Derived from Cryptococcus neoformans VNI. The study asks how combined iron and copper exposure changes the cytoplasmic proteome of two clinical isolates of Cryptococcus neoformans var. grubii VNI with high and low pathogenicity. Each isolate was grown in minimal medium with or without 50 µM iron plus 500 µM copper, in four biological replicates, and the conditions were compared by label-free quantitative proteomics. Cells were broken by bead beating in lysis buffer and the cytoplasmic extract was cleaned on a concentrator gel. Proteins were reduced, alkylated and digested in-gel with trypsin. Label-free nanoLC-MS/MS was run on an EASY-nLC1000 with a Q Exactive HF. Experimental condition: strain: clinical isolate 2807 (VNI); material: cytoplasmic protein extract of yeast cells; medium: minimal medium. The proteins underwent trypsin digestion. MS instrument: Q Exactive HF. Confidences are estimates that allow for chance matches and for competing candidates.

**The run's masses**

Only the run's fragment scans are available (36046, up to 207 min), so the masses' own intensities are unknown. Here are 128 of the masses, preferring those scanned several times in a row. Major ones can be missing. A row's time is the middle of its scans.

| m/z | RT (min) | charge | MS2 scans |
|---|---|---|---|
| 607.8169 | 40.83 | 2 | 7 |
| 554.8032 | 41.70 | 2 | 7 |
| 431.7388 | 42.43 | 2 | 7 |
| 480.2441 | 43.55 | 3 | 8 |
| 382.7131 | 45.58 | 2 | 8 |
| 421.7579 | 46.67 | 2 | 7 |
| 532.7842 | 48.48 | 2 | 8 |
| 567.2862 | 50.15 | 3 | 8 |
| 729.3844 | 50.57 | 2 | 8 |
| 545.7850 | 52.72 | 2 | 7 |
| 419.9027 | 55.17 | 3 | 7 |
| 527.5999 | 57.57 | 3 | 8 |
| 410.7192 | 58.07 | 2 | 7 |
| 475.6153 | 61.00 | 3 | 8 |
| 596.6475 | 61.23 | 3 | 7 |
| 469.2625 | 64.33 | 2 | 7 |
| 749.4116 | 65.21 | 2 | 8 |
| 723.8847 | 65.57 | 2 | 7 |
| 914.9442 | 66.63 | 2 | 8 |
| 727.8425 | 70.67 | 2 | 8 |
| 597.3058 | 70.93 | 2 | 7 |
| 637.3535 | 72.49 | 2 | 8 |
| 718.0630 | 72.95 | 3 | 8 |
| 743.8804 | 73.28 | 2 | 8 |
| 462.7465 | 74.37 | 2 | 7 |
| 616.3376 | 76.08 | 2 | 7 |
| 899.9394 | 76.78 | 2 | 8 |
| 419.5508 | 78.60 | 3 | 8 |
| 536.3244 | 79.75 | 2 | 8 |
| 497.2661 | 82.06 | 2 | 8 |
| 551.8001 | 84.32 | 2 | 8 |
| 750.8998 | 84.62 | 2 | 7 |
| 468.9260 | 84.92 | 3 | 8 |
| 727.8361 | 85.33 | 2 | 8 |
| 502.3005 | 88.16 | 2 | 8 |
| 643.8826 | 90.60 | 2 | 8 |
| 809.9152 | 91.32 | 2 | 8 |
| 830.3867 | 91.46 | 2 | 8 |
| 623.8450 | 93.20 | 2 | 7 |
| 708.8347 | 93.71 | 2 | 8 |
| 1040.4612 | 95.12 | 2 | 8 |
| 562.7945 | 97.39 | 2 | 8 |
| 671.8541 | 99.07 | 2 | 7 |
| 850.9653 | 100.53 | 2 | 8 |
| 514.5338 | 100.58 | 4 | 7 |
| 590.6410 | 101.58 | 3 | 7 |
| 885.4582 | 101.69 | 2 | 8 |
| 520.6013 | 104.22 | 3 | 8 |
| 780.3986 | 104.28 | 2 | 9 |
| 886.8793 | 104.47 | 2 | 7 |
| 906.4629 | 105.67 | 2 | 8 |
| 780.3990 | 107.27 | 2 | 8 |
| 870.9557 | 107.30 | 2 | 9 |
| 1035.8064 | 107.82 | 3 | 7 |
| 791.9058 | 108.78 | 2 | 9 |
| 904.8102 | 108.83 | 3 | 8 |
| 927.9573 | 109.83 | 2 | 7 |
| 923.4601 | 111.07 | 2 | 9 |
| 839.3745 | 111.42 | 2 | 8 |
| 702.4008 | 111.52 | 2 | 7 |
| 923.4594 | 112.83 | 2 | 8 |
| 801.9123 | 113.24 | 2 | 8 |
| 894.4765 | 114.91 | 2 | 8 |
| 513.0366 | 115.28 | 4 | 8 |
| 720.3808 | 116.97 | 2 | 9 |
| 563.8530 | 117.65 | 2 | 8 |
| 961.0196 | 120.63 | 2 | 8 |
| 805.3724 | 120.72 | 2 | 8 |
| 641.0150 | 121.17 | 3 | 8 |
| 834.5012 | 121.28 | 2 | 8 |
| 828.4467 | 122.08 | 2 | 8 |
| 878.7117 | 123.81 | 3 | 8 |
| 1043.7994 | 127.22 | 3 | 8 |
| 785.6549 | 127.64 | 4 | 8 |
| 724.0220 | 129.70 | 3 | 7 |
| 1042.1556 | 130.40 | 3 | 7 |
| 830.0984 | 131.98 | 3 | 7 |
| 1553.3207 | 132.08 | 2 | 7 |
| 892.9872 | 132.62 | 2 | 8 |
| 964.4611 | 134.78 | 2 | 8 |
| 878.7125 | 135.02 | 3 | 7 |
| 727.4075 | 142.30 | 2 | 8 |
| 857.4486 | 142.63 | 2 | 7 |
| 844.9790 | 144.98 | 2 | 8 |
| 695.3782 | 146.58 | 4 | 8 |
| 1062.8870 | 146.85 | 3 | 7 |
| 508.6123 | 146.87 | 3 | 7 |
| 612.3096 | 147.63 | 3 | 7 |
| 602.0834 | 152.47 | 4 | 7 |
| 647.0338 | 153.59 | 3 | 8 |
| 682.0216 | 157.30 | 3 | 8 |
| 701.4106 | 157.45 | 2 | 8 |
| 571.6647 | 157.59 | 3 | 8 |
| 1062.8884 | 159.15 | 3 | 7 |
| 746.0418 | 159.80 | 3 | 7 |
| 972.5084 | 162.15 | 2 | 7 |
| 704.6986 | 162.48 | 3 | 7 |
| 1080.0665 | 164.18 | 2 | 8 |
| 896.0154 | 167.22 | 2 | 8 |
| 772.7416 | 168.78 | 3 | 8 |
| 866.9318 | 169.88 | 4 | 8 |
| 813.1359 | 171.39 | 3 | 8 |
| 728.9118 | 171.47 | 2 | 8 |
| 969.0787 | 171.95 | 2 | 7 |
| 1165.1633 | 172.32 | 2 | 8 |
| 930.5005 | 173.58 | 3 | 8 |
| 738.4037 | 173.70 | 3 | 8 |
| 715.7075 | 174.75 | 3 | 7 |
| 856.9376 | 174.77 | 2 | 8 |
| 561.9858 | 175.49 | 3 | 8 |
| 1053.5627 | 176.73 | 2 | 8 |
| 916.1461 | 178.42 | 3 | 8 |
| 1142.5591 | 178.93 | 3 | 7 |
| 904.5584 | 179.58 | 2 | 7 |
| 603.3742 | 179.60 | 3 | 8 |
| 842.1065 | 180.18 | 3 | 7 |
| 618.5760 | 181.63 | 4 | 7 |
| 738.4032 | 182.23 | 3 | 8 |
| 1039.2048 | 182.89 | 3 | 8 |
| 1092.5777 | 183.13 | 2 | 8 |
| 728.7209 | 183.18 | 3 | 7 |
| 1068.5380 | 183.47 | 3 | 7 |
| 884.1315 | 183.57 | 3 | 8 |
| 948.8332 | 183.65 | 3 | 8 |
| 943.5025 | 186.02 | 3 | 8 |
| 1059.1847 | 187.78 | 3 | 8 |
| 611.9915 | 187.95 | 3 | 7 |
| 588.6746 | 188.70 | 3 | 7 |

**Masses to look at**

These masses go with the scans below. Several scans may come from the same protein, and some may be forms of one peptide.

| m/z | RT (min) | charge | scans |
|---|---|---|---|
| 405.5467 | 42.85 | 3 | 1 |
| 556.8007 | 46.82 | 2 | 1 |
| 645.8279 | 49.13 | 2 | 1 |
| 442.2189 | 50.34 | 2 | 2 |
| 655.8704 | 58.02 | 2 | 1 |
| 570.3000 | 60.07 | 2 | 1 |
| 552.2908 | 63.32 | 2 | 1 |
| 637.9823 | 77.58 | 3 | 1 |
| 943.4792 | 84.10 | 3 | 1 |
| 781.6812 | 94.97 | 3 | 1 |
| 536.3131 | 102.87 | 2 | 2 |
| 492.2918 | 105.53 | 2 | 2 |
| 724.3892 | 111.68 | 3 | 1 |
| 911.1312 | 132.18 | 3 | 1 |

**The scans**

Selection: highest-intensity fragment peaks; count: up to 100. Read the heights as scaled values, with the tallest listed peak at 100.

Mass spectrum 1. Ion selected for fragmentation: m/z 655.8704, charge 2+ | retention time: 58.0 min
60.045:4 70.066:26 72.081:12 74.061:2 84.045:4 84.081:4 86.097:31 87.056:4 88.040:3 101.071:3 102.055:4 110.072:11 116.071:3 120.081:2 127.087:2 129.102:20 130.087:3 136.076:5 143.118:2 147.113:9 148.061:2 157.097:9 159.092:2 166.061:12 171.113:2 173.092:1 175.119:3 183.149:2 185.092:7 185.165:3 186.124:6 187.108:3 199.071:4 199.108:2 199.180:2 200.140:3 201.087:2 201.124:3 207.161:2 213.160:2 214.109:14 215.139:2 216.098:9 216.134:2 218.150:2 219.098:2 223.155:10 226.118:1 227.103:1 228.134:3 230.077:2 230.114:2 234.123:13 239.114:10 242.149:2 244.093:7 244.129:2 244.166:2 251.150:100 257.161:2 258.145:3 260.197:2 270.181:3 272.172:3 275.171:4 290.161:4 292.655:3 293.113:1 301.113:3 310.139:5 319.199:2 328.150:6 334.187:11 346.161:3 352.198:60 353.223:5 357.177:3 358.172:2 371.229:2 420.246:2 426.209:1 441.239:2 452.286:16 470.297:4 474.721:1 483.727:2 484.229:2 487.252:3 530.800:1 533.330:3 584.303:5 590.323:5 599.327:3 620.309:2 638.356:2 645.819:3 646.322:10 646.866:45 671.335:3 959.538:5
Best match: LHTPLTDITTAK [confident]
Protein: Catalase (CNAG_00575, J9VH55)
Annotated peaks:
m/z 147.113: y1
m/z 218.150: y2
m/z 319.199: y3
m/z 420.246: y4
m/z 533.330: y5
m/z 959.538: y9
m/z 530.800: y10(2+)
m/z 599.327: y11(2+)
m/z 251.150: b2
m/z 352.198: b3
m/z 129.102: y1-H2O
m/z 130.087: y1-NH3
m/z 200.140: y2-H2O
m/z 201.124: y2-NH3
m/z 590.323: y11-H2O(2+)
m/z 334.187: b3-H2O
m/z 223.155: a2
m/z 646.866: p-H2O(2+)
m/z 171.113: internal TP-CO
m/z 173.092: internal TA
m/z 199.108: internal TP
m/z 215.139: internal LT
m/z 239.114: internal HT
m/z 70.066: Imm-P
m/z 74.061: Imm-T
m/z 84.081: Imm-K-NH3
m/z 86.097: Imm-L/I
m/z 88.040: Imm-D
m/z 110.072: Imm-H

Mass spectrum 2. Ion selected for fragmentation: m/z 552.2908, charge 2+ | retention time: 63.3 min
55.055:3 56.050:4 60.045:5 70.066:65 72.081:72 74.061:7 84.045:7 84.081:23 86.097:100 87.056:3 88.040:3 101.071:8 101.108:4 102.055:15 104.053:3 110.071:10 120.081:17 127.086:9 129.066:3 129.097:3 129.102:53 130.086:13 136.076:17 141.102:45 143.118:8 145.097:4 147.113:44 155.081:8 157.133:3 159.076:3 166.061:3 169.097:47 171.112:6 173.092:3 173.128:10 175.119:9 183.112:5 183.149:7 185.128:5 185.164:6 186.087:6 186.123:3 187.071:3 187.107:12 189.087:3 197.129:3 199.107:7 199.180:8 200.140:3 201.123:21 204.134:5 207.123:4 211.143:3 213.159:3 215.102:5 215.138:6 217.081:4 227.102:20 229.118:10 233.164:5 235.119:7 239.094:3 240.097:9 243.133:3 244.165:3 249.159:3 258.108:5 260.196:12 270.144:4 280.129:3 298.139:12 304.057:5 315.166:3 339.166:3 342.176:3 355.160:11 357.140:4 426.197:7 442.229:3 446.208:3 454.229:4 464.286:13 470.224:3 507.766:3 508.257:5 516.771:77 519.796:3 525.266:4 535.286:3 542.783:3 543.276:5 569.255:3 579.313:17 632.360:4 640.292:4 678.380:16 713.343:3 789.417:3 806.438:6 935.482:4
Best match: APEQVDGFLK [confident]
Protein: Adenylosuccinate lyase (CNAG_03270, J9VSX1)
Annotated peaks:
m/z 147.113: y1
m/z 260.196: y2
m/z 464.286: y4
m/z 579.313: y5
m/z 678.380: y6
m/z 806.438: y7
m/z 935.482: y8
m/z 516.771: y9(2+)
m/z 169.097: b2
m/z 298.139: b3
m/z 426.197: b4
m/z 525.266: b5
m/z 640.292: b6
m/z 129.102: y1-H2O
m/z 130.086: y1-NH3
m/z 789.417: y7-NH3
m/z 507.766: y9-H2O(2+)
m/z 508.257: y9-NH3(2+)
m/z 280.129: b3-H2O
m/z 141.102: a2
m/z 270.144: a3
m/z 187.107: internal VD-CO
m/z 199.107: internal PE-CO
m/z 215.102: internal VD
m/z 227.102: internal PE
m/z 240.097: internal EQ-H2O
m/z 258.108: internal EQ
m/z 355.160: internal PEQ
m/z 454.229: internal PEQV
m/z 569.255: internal PEQVD
m/z 70.066: Imm-P
m/z 72.081: Imm-V
m/z 84.045: Imm-E-H2O
m/z 84.081: Imm-K-NH3
m/z 86.097: Imm-L/I
m/z 88.040: Imm-D
m/z 101.071: Imm-Q
m/z 101.108: Imm-K
m/z 102.055: Imm-E
m/z 120.081: Imm-F

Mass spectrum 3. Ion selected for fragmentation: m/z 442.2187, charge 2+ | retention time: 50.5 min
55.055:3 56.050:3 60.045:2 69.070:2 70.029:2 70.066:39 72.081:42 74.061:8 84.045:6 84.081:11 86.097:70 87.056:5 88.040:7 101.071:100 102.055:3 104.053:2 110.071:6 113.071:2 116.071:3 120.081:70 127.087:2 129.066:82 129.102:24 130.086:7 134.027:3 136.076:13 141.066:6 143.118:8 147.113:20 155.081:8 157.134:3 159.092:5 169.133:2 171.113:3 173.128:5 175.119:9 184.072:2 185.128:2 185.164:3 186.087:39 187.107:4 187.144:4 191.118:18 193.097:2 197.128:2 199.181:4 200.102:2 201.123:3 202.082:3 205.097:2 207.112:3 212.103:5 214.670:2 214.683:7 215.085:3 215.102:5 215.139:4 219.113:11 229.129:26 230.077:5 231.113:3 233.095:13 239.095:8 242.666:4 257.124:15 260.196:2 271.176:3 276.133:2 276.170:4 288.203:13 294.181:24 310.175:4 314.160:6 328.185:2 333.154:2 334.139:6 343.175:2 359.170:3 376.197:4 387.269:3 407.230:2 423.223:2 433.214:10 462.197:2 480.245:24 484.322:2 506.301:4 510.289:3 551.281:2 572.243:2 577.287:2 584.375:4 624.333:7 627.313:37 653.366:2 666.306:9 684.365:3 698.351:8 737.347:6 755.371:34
Best match: GAGAFGEFK [confident]
Protein: Catalase (CNAG_00575, J9VH55)
Annotated peaks:
m/z 147.113: y1
m/z 294.181: y2
m/z 423.223: y3
m/z 480.245: y4
m/z 627.313: y5
m/z 314.160: y5(2+)
m/z 698.351: y6
m/z 755.371: y7
m/z 129.066: b2
m/z 186.087: b3
m/z 257.124: b4
m/z 129.102: y1-H2O
m/z 130.086: y1-NH3
m/z 276.170: y2-H2O
m/z 572.243: b7-H2O
m/z 101.071: a2
m/z 229.129: a4
m/z 433.214: p-H2O(2+)
m/z 191.118: internal AF-CO
m/z 200.102: internal AGA
m/z 205.097: internal FG
m/z 219.113: internal AF
m/z 276.133: internal GAF
m/z 333.154: internal GAFG
m/z 334.139: internal FGE
m/z 84.045: Imm-E-H2O
m/z 84.081: Imm-K-NH3
m/z 102.055: Imm-E
m/z 120.081: Imm-F

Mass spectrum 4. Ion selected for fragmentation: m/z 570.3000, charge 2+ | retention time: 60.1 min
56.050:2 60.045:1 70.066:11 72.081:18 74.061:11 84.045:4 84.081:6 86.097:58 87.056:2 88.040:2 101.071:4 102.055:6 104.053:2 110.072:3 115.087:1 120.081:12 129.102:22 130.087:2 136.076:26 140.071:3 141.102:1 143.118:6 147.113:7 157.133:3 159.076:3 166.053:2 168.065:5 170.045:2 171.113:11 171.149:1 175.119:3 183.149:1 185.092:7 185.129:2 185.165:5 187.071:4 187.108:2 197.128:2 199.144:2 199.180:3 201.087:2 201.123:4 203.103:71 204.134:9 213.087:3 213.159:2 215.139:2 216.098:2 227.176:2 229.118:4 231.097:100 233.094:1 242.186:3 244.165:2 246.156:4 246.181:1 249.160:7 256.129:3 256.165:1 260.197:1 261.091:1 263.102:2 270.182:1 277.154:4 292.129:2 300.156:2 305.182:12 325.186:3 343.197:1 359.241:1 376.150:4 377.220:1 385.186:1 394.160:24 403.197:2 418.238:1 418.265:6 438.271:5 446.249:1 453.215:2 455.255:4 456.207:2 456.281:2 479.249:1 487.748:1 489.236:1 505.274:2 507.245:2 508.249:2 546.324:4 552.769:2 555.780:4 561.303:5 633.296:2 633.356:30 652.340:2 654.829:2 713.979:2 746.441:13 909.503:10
Best match: TEYLSQITGK [confident]
Protein: Catalase (CNAG_00575, J9VH55)
Annotated peaks:
m/z 147.113: y1
m/z 204.134: y2
m/z 305.182: y3
m/z 418.265: y4
m/z 546.324: y5
m/z 633.356: y6
m/z 746.441: y7
m/z 909.503: y8
m/z 455.255: y8(2+)
m/z 231.097: b2
m/z 394.160: b3
m/z 507.245: b4
m/z 129.102: y1-H2O
m/z 130.087: y1-NH3
m/z 187.108: y2-NH3
m/z 446.249: y8-H2O(2+)
m/z 213.087: b2-H2O
m/z 376.150: b3-H2O
m/z 489.236: b4-H2O
m/z 74.061: a1
m/z 203.103: a2
m/z 479.249: a4
m/z 159.076: internal TG
m/z 197.128: internal IT-H2O
m/z 201.123: internal LS
m/z 215.139: internal IT
m/z 216.098: internal SQ
m/z 249.160: internal YL-CO
m/z 277.154: internal YL
m/z 325.186: internal QIT-H2O
m/z 343.197: internal QIT
m/z 60.045: Imm-S
m/z 84.045: Imm-E-H2O
m/z 84.081: Imm-K-NH3
m/z 86.097: Imm-L/I
m/z 101.071: Imm-Q
m/z 102.055: Imm-E
m/z 136.076: Imm-Y

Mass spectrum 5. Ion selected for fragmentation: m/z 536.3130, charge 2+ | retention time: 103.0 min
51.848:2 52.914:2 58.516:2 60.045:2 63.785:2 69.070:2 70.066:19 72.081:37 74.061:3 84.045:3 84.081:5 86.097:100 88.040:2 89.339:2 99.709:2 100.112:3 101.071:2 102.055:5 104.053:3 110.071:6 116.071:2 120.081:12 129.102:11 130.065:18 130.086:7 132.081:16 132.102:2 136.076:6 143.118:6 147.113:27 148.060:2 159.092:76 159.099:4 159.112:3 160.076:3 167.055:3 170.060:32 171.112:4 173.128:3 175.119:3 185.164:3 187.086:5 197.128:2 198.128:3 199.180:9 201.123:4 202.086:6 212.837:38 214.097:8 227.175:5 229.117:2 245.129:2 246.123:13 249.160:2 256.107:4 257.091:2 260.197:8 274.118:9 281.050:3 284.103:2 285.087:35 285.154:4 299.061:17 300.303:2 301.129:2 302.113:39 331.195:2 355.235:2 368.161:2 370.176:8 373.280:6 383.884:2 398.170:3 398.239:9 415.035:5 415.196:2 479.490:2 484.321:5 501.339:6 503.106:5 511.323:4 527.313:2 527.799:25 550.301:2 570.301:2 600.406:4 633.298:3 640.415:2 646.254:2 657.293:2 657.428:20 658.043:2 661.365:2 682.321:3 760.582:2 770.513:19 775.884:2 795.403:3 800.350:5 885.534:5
Best match: WDLGVQLIK [confident]
Protein: Catalase (CNAG_00575, J9VH55)
Annotated peaks:
m/z 147.113: y1
m/z 260.197: y2
m/z 373.280: y3
m/z 501.339: y4
m/z 600.406: y5
m/z 657.428: y6
m/z 770.513: y7
m/z 885.534: y8
m/z 302.113: b2
m/z 415.196: b3
m/z 129.102: y1-H2O
m/z 130.086: y1-NH3
m/z 284.103: b2-H2O
m/z 682.321: b6-NH3
m/z 795.403: b7-NH3
m/z 274.118: a2
m/z 527.313: p-H2O(2+)
m/z 527.799: p-NH3(2+)
m/z 143.118: internal LG-CO
m/z 171.112: internal LG
m/z 199.180: internal LI-CO
m/z 201.123: internal DL-CO
m/z 227.175: internal LI
m/z 229.117: internal DL
m/z 285.154: internal GVQ
m/z 355.235: internal QLI
m/z 398.239: internal LGVQ
m/z 72.081: Imm-V
m/z 84.045: Imm-Q-NH3
m/z 84.081: Imm-K-NH3
m/z 86.097: Imm-L/I
m/z 88.040: Imm-D
m/z 101.071: Imm-Q
m/z 159.092: Imm-W

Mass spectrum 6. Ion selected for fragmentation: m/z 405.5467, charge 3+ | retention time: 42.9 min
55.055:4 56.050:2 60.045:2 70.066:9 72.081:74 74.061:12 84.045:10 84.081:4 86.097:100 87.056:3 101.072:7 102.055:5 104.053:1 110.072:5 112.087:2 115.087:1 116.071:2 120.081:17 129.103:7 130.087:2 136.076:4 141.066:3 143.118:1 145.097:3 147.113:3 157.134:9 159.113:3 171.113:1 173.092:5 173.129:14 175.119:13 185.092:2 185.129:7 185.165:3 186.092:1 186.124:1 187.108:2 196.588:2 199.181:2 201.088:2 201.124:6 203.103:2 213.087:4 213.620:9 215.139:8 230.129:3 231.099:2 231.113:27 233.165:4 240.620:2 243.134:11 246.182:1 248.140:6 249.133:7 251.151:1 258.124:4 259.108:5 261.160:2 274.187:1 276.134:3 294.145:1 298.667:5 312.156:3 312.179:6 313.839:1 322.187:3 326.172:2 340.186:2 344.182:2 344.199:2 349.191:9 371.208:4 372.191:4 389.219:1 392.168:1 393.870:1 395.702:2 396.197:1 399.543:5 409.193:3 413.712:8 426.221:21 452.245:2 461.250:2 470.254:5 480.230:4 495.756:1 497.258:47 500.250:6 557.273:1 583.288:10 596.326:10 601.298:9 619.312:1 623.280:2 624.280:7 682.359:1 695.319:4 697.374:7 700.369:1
Best match: QFLETVANHR [confident]
Protein: Catalase (CNAG_00575, J9VH55)
Annotated peaks:
m/z 175.119: y1
m/z 312.179: y2
m/z 426.221: y3
m/z 497.258: y4
m/z 249.133: y4(2+)
m/z 596.326: y5
m/z 298.667: y5(2+)
m/z 697.374: y6
m/z 349.191: y6(2+)
m/z 413.712: y7(2+)
m/z 470.254: y8(2+)
m/z 313.839: y8(3+)
m/z 276.134: b2
m/z 389.219: b3
m/z 619.312: b5
m/z 409.193: y3-NH3
m/z 480.230: y4-NH3
m/z 240.620: y4-NH3(2+)
m/z 340.186: y6-H2O(2+)
m/z 461.250: y8-H2O(2+)
m/z 258.124: b2-H2O
m/z 259.108: b2-NH3
m/z 371.208: b3-H2O
m/z 372.191: b3-NH3
m/z 500.250: b4-H2O
m/z 601.298: b5-H2O
m/z 700.369: b6-H2O
m/z 101.072: a1
m/z 248.140: a2
m/z 399.543: p-H2O(3+)
m/z 143.118: internal VA-CO
m/z 171.113: internal VA
m/z 173.129: internal TV-CO
m/z 201.124: internal TV
m/z 203.103: internal ET-CO
m/z 213.087: internal ET-H2O
m/z 215.139: internal LE-CO
m/z 231.099: internal ET
m/z 233.165: internal FL-CO
m/z 243.134: internal LE
m/z 261.160: internal FL
m/z 326.172: internal LET-H2O
m/z 344.182: internal LET
m/z 72.081: Imm-V
m/z 74.061: Imm-T
m/z 84.045: Imm-E-H2O
m/z 86.097: Imm-L/I
m/z 87.056: Imm-N
m/z 102.055: Imm-E
m/z 110.072: Imm-H
m/z 112.087: Imm-R-NH3
m/z 120.081: Imm-F

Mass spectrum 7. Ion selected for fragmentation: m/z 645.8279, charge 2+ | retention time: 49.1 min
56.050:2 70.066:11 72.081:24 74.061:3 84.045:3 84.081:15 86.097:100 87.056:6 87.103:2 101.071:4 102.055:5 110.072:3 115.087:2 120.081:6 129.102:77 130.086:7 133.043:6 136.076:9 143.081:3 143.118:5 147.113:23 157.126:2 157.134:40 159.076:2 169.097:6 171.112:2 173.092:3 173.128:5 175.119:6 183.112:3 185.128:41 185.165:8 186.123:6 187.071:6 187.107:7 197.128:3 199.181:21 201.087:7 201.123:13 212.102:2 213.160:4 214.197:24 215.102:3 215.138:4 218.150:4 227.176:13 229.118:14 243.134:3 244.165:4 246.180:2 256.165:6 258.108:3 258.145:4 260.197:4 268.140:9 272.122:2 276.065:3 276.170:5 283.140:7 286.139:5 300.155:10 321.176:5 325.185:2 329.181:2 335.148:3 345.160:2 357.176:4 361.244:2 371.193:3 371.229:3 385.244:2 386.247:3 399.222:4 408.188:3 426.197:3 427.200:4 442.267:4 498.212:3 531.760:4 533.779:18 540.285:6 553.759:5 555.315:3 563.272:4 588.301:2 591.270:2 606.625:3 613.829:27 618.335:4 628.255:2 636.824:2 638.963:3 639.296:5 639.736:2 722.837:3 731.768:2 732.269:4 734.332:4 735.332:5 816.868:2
Best match: unassigned

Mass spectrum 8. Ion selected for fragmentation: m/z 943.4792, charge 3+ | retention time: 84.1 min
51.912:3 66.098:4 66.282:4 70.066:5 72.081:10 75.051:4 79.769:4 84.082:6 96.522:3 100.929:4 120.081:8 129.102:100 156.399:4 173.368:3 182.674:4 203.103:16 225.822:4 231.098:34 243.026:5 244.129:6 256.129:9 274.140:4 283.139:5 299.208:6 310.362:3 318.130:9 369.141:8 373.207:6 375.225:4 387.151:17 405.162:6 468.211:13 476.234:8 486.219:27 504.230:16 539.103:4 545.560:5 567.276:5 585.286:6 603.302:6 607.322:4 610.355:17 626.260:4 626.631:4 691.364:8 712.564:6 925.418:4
Best match: TESSVVQENGVVFAPANPTLHSAQFAK [probable]
Protein: Catalase (CNAG_00575, J9VH55)
Annotated peaks:
m/z 607.322: y11(2+)
m/z 691.364: y13(2+)
m/z 231.098: b2
m/z 318.130: b3
m/z 405.162: b4
m/z 504.230: b5
m/z 603.302: b6
m/z 129.102: y1-H2O
m/z 387.151: b4-H2O
m/z 486.219: b5-H2O
m/z 585.286: b6-H2O
m/z 203.103: a2
m/z 476.234: a5
m/z 256.129: internal SSV-H2O
m/z 274.140: internal SSV
m/z 283.139: internal PAN
m/z 373.207: internal SSVV
m/z 70.066: Imm-P
m/z 72.081: Imm-V
m/z 84.082: Imm-K-NH3
m/z 120.081: Imm-F

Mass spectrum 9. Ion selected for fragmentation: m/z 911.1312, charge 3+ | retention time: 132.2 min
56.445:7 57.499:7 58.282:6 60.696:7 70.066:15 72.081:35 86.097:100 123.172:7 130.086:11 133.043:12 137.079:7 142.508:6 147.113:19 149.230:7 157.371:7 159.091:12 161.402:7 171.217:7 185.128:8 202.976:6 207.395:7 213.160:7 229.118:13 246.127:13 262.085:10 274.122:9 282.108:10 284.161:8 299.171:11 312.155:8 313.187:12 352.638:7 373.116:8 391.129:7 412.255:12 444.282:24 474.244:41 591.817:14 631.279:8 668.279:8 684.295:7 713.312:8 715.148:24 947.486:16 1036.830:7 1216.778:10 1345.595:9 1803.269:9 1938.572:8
Best match: AIGAVGNATQWLVETC(+57.02)IPGDFSPTVK [possible]
Protein: Catalase (CNAG_00575, J9VH55), if the peptide is right
Annotated peaks:
m/z 147.113: y1
m/z 444.282: y4
m/z 947.486: y9
m/z 474.244: y9(2+)
m/z 185.128: b2
m/z 313.187: b4
m/z 412.255: b5
m/z 130.086: y1-NH3
m/z 213.160: internal LV
m/z 229.118: internal VE
m/z 246.127: internal C(+57.02)I-CO
m/z 262.085: internal TC(+57.02)
m/z 274.122: internal C(+57.02)I
m/z 373.116: internal ETC(+57.02)-H2O
m/z 391.129: internal ETC(+57.02)
m/z 70.066: Imm-P
m/z 72.081: Imm-V
m/z 86.097: Imm-L/I
m/z 133.043: Imm-C(cam)
m/z 159.091: Imm-W

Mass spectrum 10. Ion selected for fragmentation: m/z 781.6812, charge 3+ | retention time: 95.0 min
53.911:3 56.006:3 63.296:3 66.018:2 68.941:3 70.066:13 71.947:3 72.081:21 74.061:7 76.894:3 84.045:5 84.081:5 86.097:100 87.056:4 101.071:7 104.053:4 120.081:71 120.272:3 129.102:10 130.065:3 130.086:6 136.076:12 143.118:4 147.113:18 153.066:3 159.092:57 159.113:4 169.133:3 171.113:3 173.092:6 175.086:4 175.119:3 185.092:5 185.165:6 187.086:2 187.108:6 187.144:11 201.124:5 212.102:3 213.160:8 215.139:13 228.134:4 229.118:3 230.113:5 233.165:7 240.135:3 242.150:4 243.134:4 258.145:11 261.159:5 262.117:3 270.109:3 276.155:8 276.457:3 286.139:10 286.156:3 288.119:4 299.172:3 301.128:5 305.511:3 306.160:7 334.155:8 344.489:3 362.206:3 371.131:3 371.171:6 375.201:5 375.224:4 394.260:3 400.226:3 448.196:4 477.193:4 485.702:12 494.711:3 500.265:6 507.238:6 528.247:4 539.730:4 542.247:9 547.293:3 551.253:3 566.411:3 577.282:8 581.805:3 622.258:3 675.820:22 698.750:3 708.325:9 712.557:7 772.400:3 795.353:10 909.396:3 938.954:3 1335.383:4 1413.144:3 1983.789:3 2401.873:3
Best match: FNDHSSQATLFWNSMSDVEK [confident]
Protein: Catalase (CNAG_00575, J9VH55)
Annotated peaks:
m/z 147.113: y1
m/z 74.061: y1(2+)
m/z 276.155: y2
m/z 375.224: y3
m/z 577.282: y5
m/z 708.325: y6
m/z 795.353: y7
m/z 909.396: y8
m/z 262.117: b2
m/z 494.711: b9(2+)
m/z 551.253: b10(2+)
m/z 129.102: y1-H2O
m/z 130.086: y1-NH3
m/z 258.145: y2-H2O
m/z 539.730: y9-NH3(2+)
m/z 485.702: b9-H2O(2+)
m/z 542.247: b10-H2O(2+)
m/z 173.092: internal AT
m/z 187.144: internal TL-CO
m/z 201.124: internal VE-CO
m/z 215.139: internal TL
m/z 229.118: internal VE
m/z 233.165: internal LF-CO
m/z 261.159: internal LF
m/z 301.128: internal WN
m/z 306.160: internal FW-CO
m/z 334.155: internal FW
m/z 362.206: internal TLF
m/z 448.196: internal FWN
m/z 72.081: Imm-V
m/z 84.045: Imm-E-H2O
m/z 84.081: Imm-K-NH3
m/z 86.097: Imm-L/I
m/z 87.056: Imm-N
m/z 101.071: Imm-Q
m/z 104.053: Imm-M
m/z 120.081: Imm-F
m/z 159.092: Imm-W

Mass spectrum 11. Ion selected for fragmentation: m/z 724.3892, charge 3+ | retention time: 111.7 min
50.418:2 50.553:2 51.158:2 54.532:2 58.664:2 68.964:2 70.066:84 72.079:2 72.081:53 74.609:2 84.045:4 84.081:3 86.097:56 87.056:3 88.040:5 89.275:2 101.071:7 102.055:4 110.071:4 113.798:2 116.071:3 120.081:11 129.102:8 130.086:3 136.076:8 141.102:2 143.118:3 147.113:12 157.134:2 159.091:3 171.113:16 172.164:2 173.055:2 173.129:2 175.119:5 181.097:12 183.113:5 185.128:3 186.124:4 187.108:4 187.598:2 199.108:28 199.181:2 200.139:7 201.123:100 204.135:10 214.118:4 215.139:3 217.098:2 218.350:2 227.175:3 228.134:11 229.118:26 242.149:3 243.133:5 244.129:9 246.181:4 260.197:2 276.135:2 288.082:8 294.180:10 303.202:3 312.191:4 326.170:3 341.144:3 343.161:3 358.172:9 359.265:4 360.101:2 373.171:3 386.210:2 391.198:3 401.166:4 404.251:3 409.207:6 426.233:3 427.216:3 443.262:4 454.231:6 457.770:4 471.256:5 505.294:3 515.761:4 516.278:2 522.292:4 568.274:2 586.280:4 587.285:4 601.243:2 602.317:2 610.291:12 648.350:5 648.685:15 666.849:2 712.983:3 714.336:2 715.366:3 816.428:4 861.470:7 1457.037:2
Best match: DLPTLGFTHFQPAQLTTVGK [confident]
Protein: Adenylosuccinate lyase (CNAG_03270, J9VSX1)
Annotated peaks:
m/z 147.113: y1
m/z 204.135: y2
m/z 303.202: y3
m/z 404.251: y4
m/z 505.294: y5
m/z 457.770: y9(2+)
m/z 816.428: y15(2+)
m/z 648.350: y18(3+)
m/z 229.118: b2
m/z 326.170: b3
m/z 427.216: b4
m/z 129.102: y1-H2O
m/z 130.086: y1-NH3
m/z 186.124: y2-H2O
m/z 187.108: y2-NH3
m/z 409.207: b4-H2O
m/z 522.292: b5-H2O
m/z 88.040: a1
m/z 201.123: a2
m/z 143.118: internal LG-CO
m/z 171.113: internal LG
m/z 181.097: internal PT-H2O
m/z 199.108: internal PT
m/z 215.139: internal TL
m/z 242.149: internal QL
m/z 276.135: internal FQ
m/z 294.180: internal LPT-H2O
m/z 312.191: internal LPT
m/z 516.278: internal PTLGF
m/z 70.066: Imm-P
m/z 72.081: Imm-V
m/z 84.045: Imm-Q-NH3
m/z 84.081: Imm-K-NH3
m/z 86.097: Imm-L/I
m/z 101.071: Imm-Q
m/z 110.071: Imm-H
m/z 120.081: Imm-F
Another precursor seems to contribute: SGVNLDPSMWIVK, charge 2, m/z 723.38; its peaks: b3 244.129, y2 246.181, b4 358.172, y3 359.265, b5 471.256, b6 586.280

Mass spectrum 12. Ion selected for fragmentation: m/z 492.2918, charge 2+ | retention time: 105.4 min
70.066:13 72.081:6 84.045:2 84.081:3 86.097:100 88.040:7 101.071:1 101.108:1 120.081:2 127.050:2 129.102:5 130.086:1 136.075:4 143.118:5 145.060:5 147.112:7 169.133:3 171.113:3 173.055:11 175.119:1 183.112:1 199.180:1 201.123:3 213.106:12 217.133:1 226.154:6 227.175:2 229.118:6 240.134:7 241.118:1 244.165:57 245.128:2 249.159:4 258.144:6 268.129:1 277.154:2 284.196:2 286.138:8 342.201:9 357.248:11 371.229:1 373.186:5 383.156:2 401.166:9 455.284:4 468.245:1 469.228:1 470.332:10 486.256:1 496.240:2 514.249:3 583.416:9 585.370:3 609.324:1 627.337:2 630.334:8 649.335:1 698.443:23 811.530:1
Best match: DGLDILLPK [confident]
Protein: Adenylosuccinate lyase (CNAG_03270, J9VSX1)
Annotated peaks:
m/z 147.112: y1
m/z 244.165: y2
m/z 357.248: y3
m/z 470.332: y4
m/z 583.416: y5
m/z 698.443: y6
m/z 811.530: y7
m/z 173.055: b2
m/z 286.138: b3
m/z 401.166: b4
m/z 514.249: b5
m/z 627.337: b6
m/z 129.102: y1-H2O
m/z 130.086: y1-NH3
m/z 226.154: y2-H2O
m/z 268.129: b3-H2O
m/z 383.156: b4-H2O
m/z 496.240: b5-H2O
m/z 609.324: b6-H2O
m/z 88.040: a1
m/z 145.060: a2
m/z 258.144: a3
m/z 486.256: a5
m/z 143.118: internal GL-CO
m/z 171.113: internal GL
m/z 199.180: internal IL-CO
m/z 201.123: internal LD-CO
m/z 227.175: internal IL
m/z 229.118: internal LD
m/z 342.201: internal LDI
m/z 455.284: internal LDIL
m/z 70.066: Imm-P
m/z 84.081: Imm-K-NH3
m/z 86.097: Imm-L/I
m/z 101.108: Imm-K

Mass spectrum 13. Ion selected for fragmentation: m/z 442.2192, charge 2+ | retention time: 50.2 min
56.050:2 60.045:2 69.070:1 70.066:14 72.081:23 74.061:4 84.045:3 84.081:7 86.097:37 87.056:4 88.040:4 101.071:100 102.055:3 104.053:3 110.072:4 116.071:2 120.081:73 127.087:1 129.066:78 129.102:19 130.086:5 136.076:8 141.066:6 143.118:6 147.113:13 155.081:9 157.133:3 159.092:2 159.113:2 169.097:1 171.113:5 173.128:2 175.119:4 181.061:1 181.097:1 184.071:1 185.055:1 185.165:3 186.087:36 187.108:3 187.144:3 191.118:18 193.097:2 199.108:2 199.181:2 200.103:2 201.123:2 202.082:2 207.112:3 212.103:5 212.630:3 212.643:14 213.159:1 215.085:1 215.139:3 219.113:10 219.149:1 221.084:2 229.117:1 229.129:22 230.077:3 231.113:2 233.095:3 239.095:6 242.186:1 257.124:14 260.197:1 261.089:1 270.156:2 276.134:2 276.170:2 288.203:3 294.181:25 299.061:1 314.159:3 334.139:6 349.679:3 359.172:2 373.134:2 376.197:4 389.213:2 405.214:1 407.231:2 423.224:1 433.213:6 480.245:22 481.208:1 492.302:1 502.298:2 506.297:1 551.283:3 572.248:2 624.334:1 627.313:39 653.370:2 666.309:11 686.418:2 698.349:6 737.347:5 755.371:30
The same precursor as scan 3 and at about the same time. Recurring here: that scan's y1, y2, y3, y4, y5, y5(2+), y6 and y7.
Best match: GAGAFGEFK [confident]
Protein: Catalase (CNAG_00575, J9VH55)
Annotated peaks:
m/z 147.113: y1
m/z 294.181: y2
m/z 423.224: y3
m/z 480.245: y4
m/z 627.313: y5
m/z 314.159: y5(2+)
m/z 698.349: y6
m/z 349.679: y6(2+)
m/z 755.371: y7
m/z 129.066: b2
m/z 186.087: b3
m/z 257.124: b4
m/z 129.102: y1-H2O
m/z 130.086: y1-NH3
m/z 276.170: y2-H2O
m/z 405.214: y3-H2O
m/z 572.248: b7-H2O
m/z 101.071: a2
m/z 229.129: a4
m/z 433.213: p-H2O(2+)
m/z 191.118: internal AF-CO
m/z 200.103: internal AGA
m/z 219.113: internal AF
m/z 276.134: internal GAF
m/z 334.139: internal FGE
m/z 481.208: internal FGEF
m/z 84.045: Imm-E-H2O
m/z 84.081: Imm-K-NH3
m/z 102.055: Imm-E
m/z 120.081: Imm-F

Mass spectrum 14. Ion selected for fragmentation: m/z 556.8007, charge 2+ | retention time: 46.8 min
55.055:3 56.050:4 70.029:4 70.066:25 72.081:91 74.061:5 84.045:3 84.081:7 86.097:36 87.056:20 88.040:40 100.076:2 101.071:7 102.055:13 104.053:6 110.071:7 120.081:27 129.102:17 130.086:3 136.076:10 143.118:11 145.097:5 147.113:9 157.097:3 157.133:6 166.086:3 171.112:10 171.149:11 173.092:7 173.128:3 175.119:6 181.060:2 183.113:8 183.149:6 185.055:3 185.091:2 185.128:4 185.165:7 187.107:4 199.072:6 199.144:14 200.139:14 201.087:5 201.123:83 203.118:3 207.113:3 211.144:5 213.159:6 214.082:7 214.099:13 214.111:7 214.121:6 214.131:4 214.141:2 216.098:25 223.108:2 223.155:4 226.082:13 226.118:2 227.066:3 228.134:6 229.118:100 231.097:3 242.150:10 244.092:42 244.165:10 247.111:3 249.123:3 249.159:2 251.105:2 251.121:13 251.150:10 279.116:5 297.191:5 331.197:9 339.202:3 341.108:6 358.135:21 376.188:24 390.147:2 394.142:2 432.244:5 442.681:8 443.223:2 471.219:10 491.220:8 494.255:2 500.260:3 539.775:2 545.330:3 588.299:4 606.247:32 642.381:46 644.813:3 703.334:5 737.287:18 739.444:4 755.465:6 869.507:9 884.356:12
Best match: NENLPLTSPK [confident]
Protein: Catalase (CNAG_00575, J9VH55)
Annotated peaks:
m/z 147.113: y1
m/z 244.165: y2
m/z 331.197: y3
m/z 432.244: y4
m/z 545.330: y5
m/z 642.381: y6
m/z 755.465: y7
m/z 869.507: y8
m/z 244.092: b2
m/z 358.135: b3
m/z 471.219: b4
m/z 129.102: y1-H2O
m/z 130.086: y1-NH3
m/z 226.082: b2-H2O
m/z 227.066: b2-NH3
m/z 341.108: b3-NH3
m/z 87.056: a1
m/z 216.098: a2
m/z 443.223: a4
m/z 70.066: Imm-P
m/z 74.061: Imm-T
m/z 84.045: Imm-E-H2O
m/z 84.081: Imm-K-NH3
m/z 86.097: Imm-L/I
m/z 102.055: Imm-E
Another precursor seems to contribute: VEFMDDSNR, charge 2, m/z 556.74; its peaks: y1 175.119, b2 229.118, b3 376.188, y4 491.220, y5 606.247, y6 737.287, y7 884.356

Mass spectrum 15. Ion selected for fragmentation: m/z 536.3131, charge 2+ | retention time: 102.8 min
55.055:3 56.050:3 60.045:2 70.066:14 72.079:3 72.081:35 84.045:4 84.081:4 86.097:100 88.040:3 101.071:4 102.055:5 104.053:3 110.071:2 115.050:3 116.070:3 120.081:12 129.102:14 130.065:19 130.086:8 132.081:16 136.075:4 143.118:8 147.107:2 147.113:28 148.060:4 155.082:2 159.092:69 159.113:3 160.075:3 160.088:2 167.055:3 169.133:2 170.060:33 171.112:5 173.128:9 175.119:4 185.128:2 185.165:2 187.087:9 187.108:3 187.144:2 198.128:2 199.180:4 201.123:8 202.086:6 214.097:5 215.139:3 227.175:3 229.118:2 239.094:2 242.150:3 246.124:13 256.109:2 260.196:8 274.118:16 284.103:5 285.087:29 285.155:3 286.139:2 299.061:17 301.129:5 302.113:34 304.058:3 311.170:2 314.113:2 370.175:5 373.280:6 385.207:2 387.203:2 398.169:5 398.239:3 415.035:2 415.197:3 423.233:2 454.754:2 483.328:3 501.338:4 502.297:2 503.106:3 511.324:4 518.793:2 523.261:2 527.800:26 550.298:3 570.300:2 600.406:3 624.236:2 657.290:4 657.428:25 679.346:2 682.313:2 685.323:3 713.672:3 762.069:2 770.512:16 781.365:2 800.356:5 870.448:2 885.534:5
Same precursor as scan 5 and at about the same time. Shared peaks include scan 5's y1, y2, y3, y4, y5, y6, y7 and y8.
Best match: WDLGVQLIK [confident]
Protein: Catalase (CNAG_00575, J9VH55)
Annotated peaks:
m/z 147.113: y1
m/z 260.196: y2
m/z 373.280: y3
m/z 501.338: y4
m/z 600.406: y5
m/z 657.428: y6
m/z 770.512: y7
m/z 885.534: y8
m/z 302.113: b2
m/z 415.197: b3
m/z 129.102: y1-H2O
m/z 130.086: y1-NH3
m/z 483.328: y4-H2O
m/z 284.103: b2-H2O
m/z 682.313: b6-NH3
m/z 274.118: a2
m/z 387.203: a3
m/z 527.800: p-NH3(2+)
m/z 143.118: internal LG-CO
m/z 171.112: internal LG
m/z 199.180: internal LI-CO
m/z 201.123: internal DL-CO
m/z 227.175: internal LI
m/z 229.118: internal DL
m/z 242.150: internal QL
m/z 285.155: internal GVQ
m/z 286.139: internal DLG
m/z 385.207: internal DLGV
m/z 398.239: internal LGVQ
m/z 72.081: Imm-V
m/z 84.045: Imm-Q-NH3
m/z 84.081: Imm-K-NH3
m/z 86.097: Imm-L/I
m/z 88.040: Imm-D
m/z 101.071: Imm-Q
m/z 159.092: Imm-W

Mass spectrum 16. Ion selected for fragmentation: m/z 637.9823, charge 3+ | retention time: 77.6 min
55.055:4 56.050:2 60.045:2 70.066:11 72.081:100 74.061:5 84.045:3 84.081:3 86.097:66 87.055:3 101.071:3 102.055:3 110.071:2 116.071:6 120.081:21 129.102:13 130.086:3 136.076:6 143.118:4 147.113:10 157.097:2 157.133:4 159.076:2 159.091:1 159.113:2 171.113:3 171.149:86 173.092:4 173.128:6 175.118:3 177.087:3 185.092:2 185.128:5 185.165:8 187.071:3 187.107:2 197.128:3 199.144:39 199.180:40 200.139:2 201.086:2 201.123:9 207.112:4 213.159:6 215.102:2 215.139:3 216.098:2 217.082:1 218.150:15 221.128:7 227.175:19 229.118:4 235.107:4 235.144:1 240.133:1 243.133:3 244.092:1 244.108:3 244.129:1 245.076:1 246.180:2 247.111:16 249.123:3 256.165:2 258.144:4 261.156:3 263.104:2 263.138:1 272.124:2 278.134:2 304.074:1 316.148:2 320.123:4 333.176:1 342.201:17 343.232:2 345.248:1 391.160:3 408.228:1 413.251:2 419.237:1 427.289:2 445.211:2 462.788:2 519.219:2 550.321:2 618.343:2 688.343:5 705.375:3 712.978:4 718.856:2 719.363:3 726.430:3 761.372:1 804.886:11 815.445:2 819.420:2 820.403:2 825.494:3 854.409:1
Best match: no confident match

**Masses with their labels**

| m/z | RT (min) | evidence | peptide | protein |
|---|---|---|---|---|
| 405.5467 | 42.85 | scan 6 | QFLETVANHR | Catalase (J9VH55) |
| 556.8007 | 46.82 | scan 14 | NENLPLTSPK | Catalase (J9VH55) |
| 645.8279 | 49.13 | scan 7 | unknown | - |
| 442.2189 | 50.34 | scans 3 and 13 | GAGAFGEFK | Catalase (J9VH55) |
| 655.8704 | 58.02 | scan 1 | LHTPLTDITTAK | Catalase (J9VH55) |
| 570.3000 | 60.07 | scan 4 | TEYLSQITGK | Catalase (J9VH55) |
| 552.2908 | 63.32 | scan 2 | APEQVDGFLK | Adenylosuccinate lyase (J9VSX1) |
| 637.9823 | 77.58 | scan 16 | unknown | - |
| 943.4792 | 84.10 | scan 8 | TESSVVQENGVVFAPANPTLHSAQFAK | Catalase (J9VH55) |
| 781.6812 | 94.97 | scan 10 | FNDHSSQATLFWNSMSDVEK | Catalase (J9VH55) |
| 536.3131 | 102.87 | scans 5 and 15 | WDLGVQLIK | Catalase (J9VH55) |
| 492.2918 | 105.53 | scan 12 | DGLDILLPK | Adenylosuccinate lyase (J9VSX1) |
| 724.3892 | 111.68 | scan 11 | DLPTLGFTHFQPAQLTTVGK | Adenylosuccinate lyase (J9VSX1) |
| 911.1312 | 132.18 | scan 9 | AIGAVGNATQWLVETC(+57.02)IPGDFSPTVK (uncertain) | Catalase (J9VH55), if the peptide is right |

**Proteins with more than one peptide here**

- Scans 1, 3, 4, 5, 6, 8, 10, 13, 14 and 15: 8 peptides of Catalase (CNAG_00575, J9VH55). These scans cover residues 85-105, 268-276, 398-407, 430-449, 507-516 and 647-683 of its 694 residues. Scan 9 may belong here too.
- Scans 2, 11 and 12: 3 peptides of Adenylosuccinate lyase (CNAG_03270, J9VSX1). These scans cover residues 119-127, 144-163 and 446-455 of its 479 residues.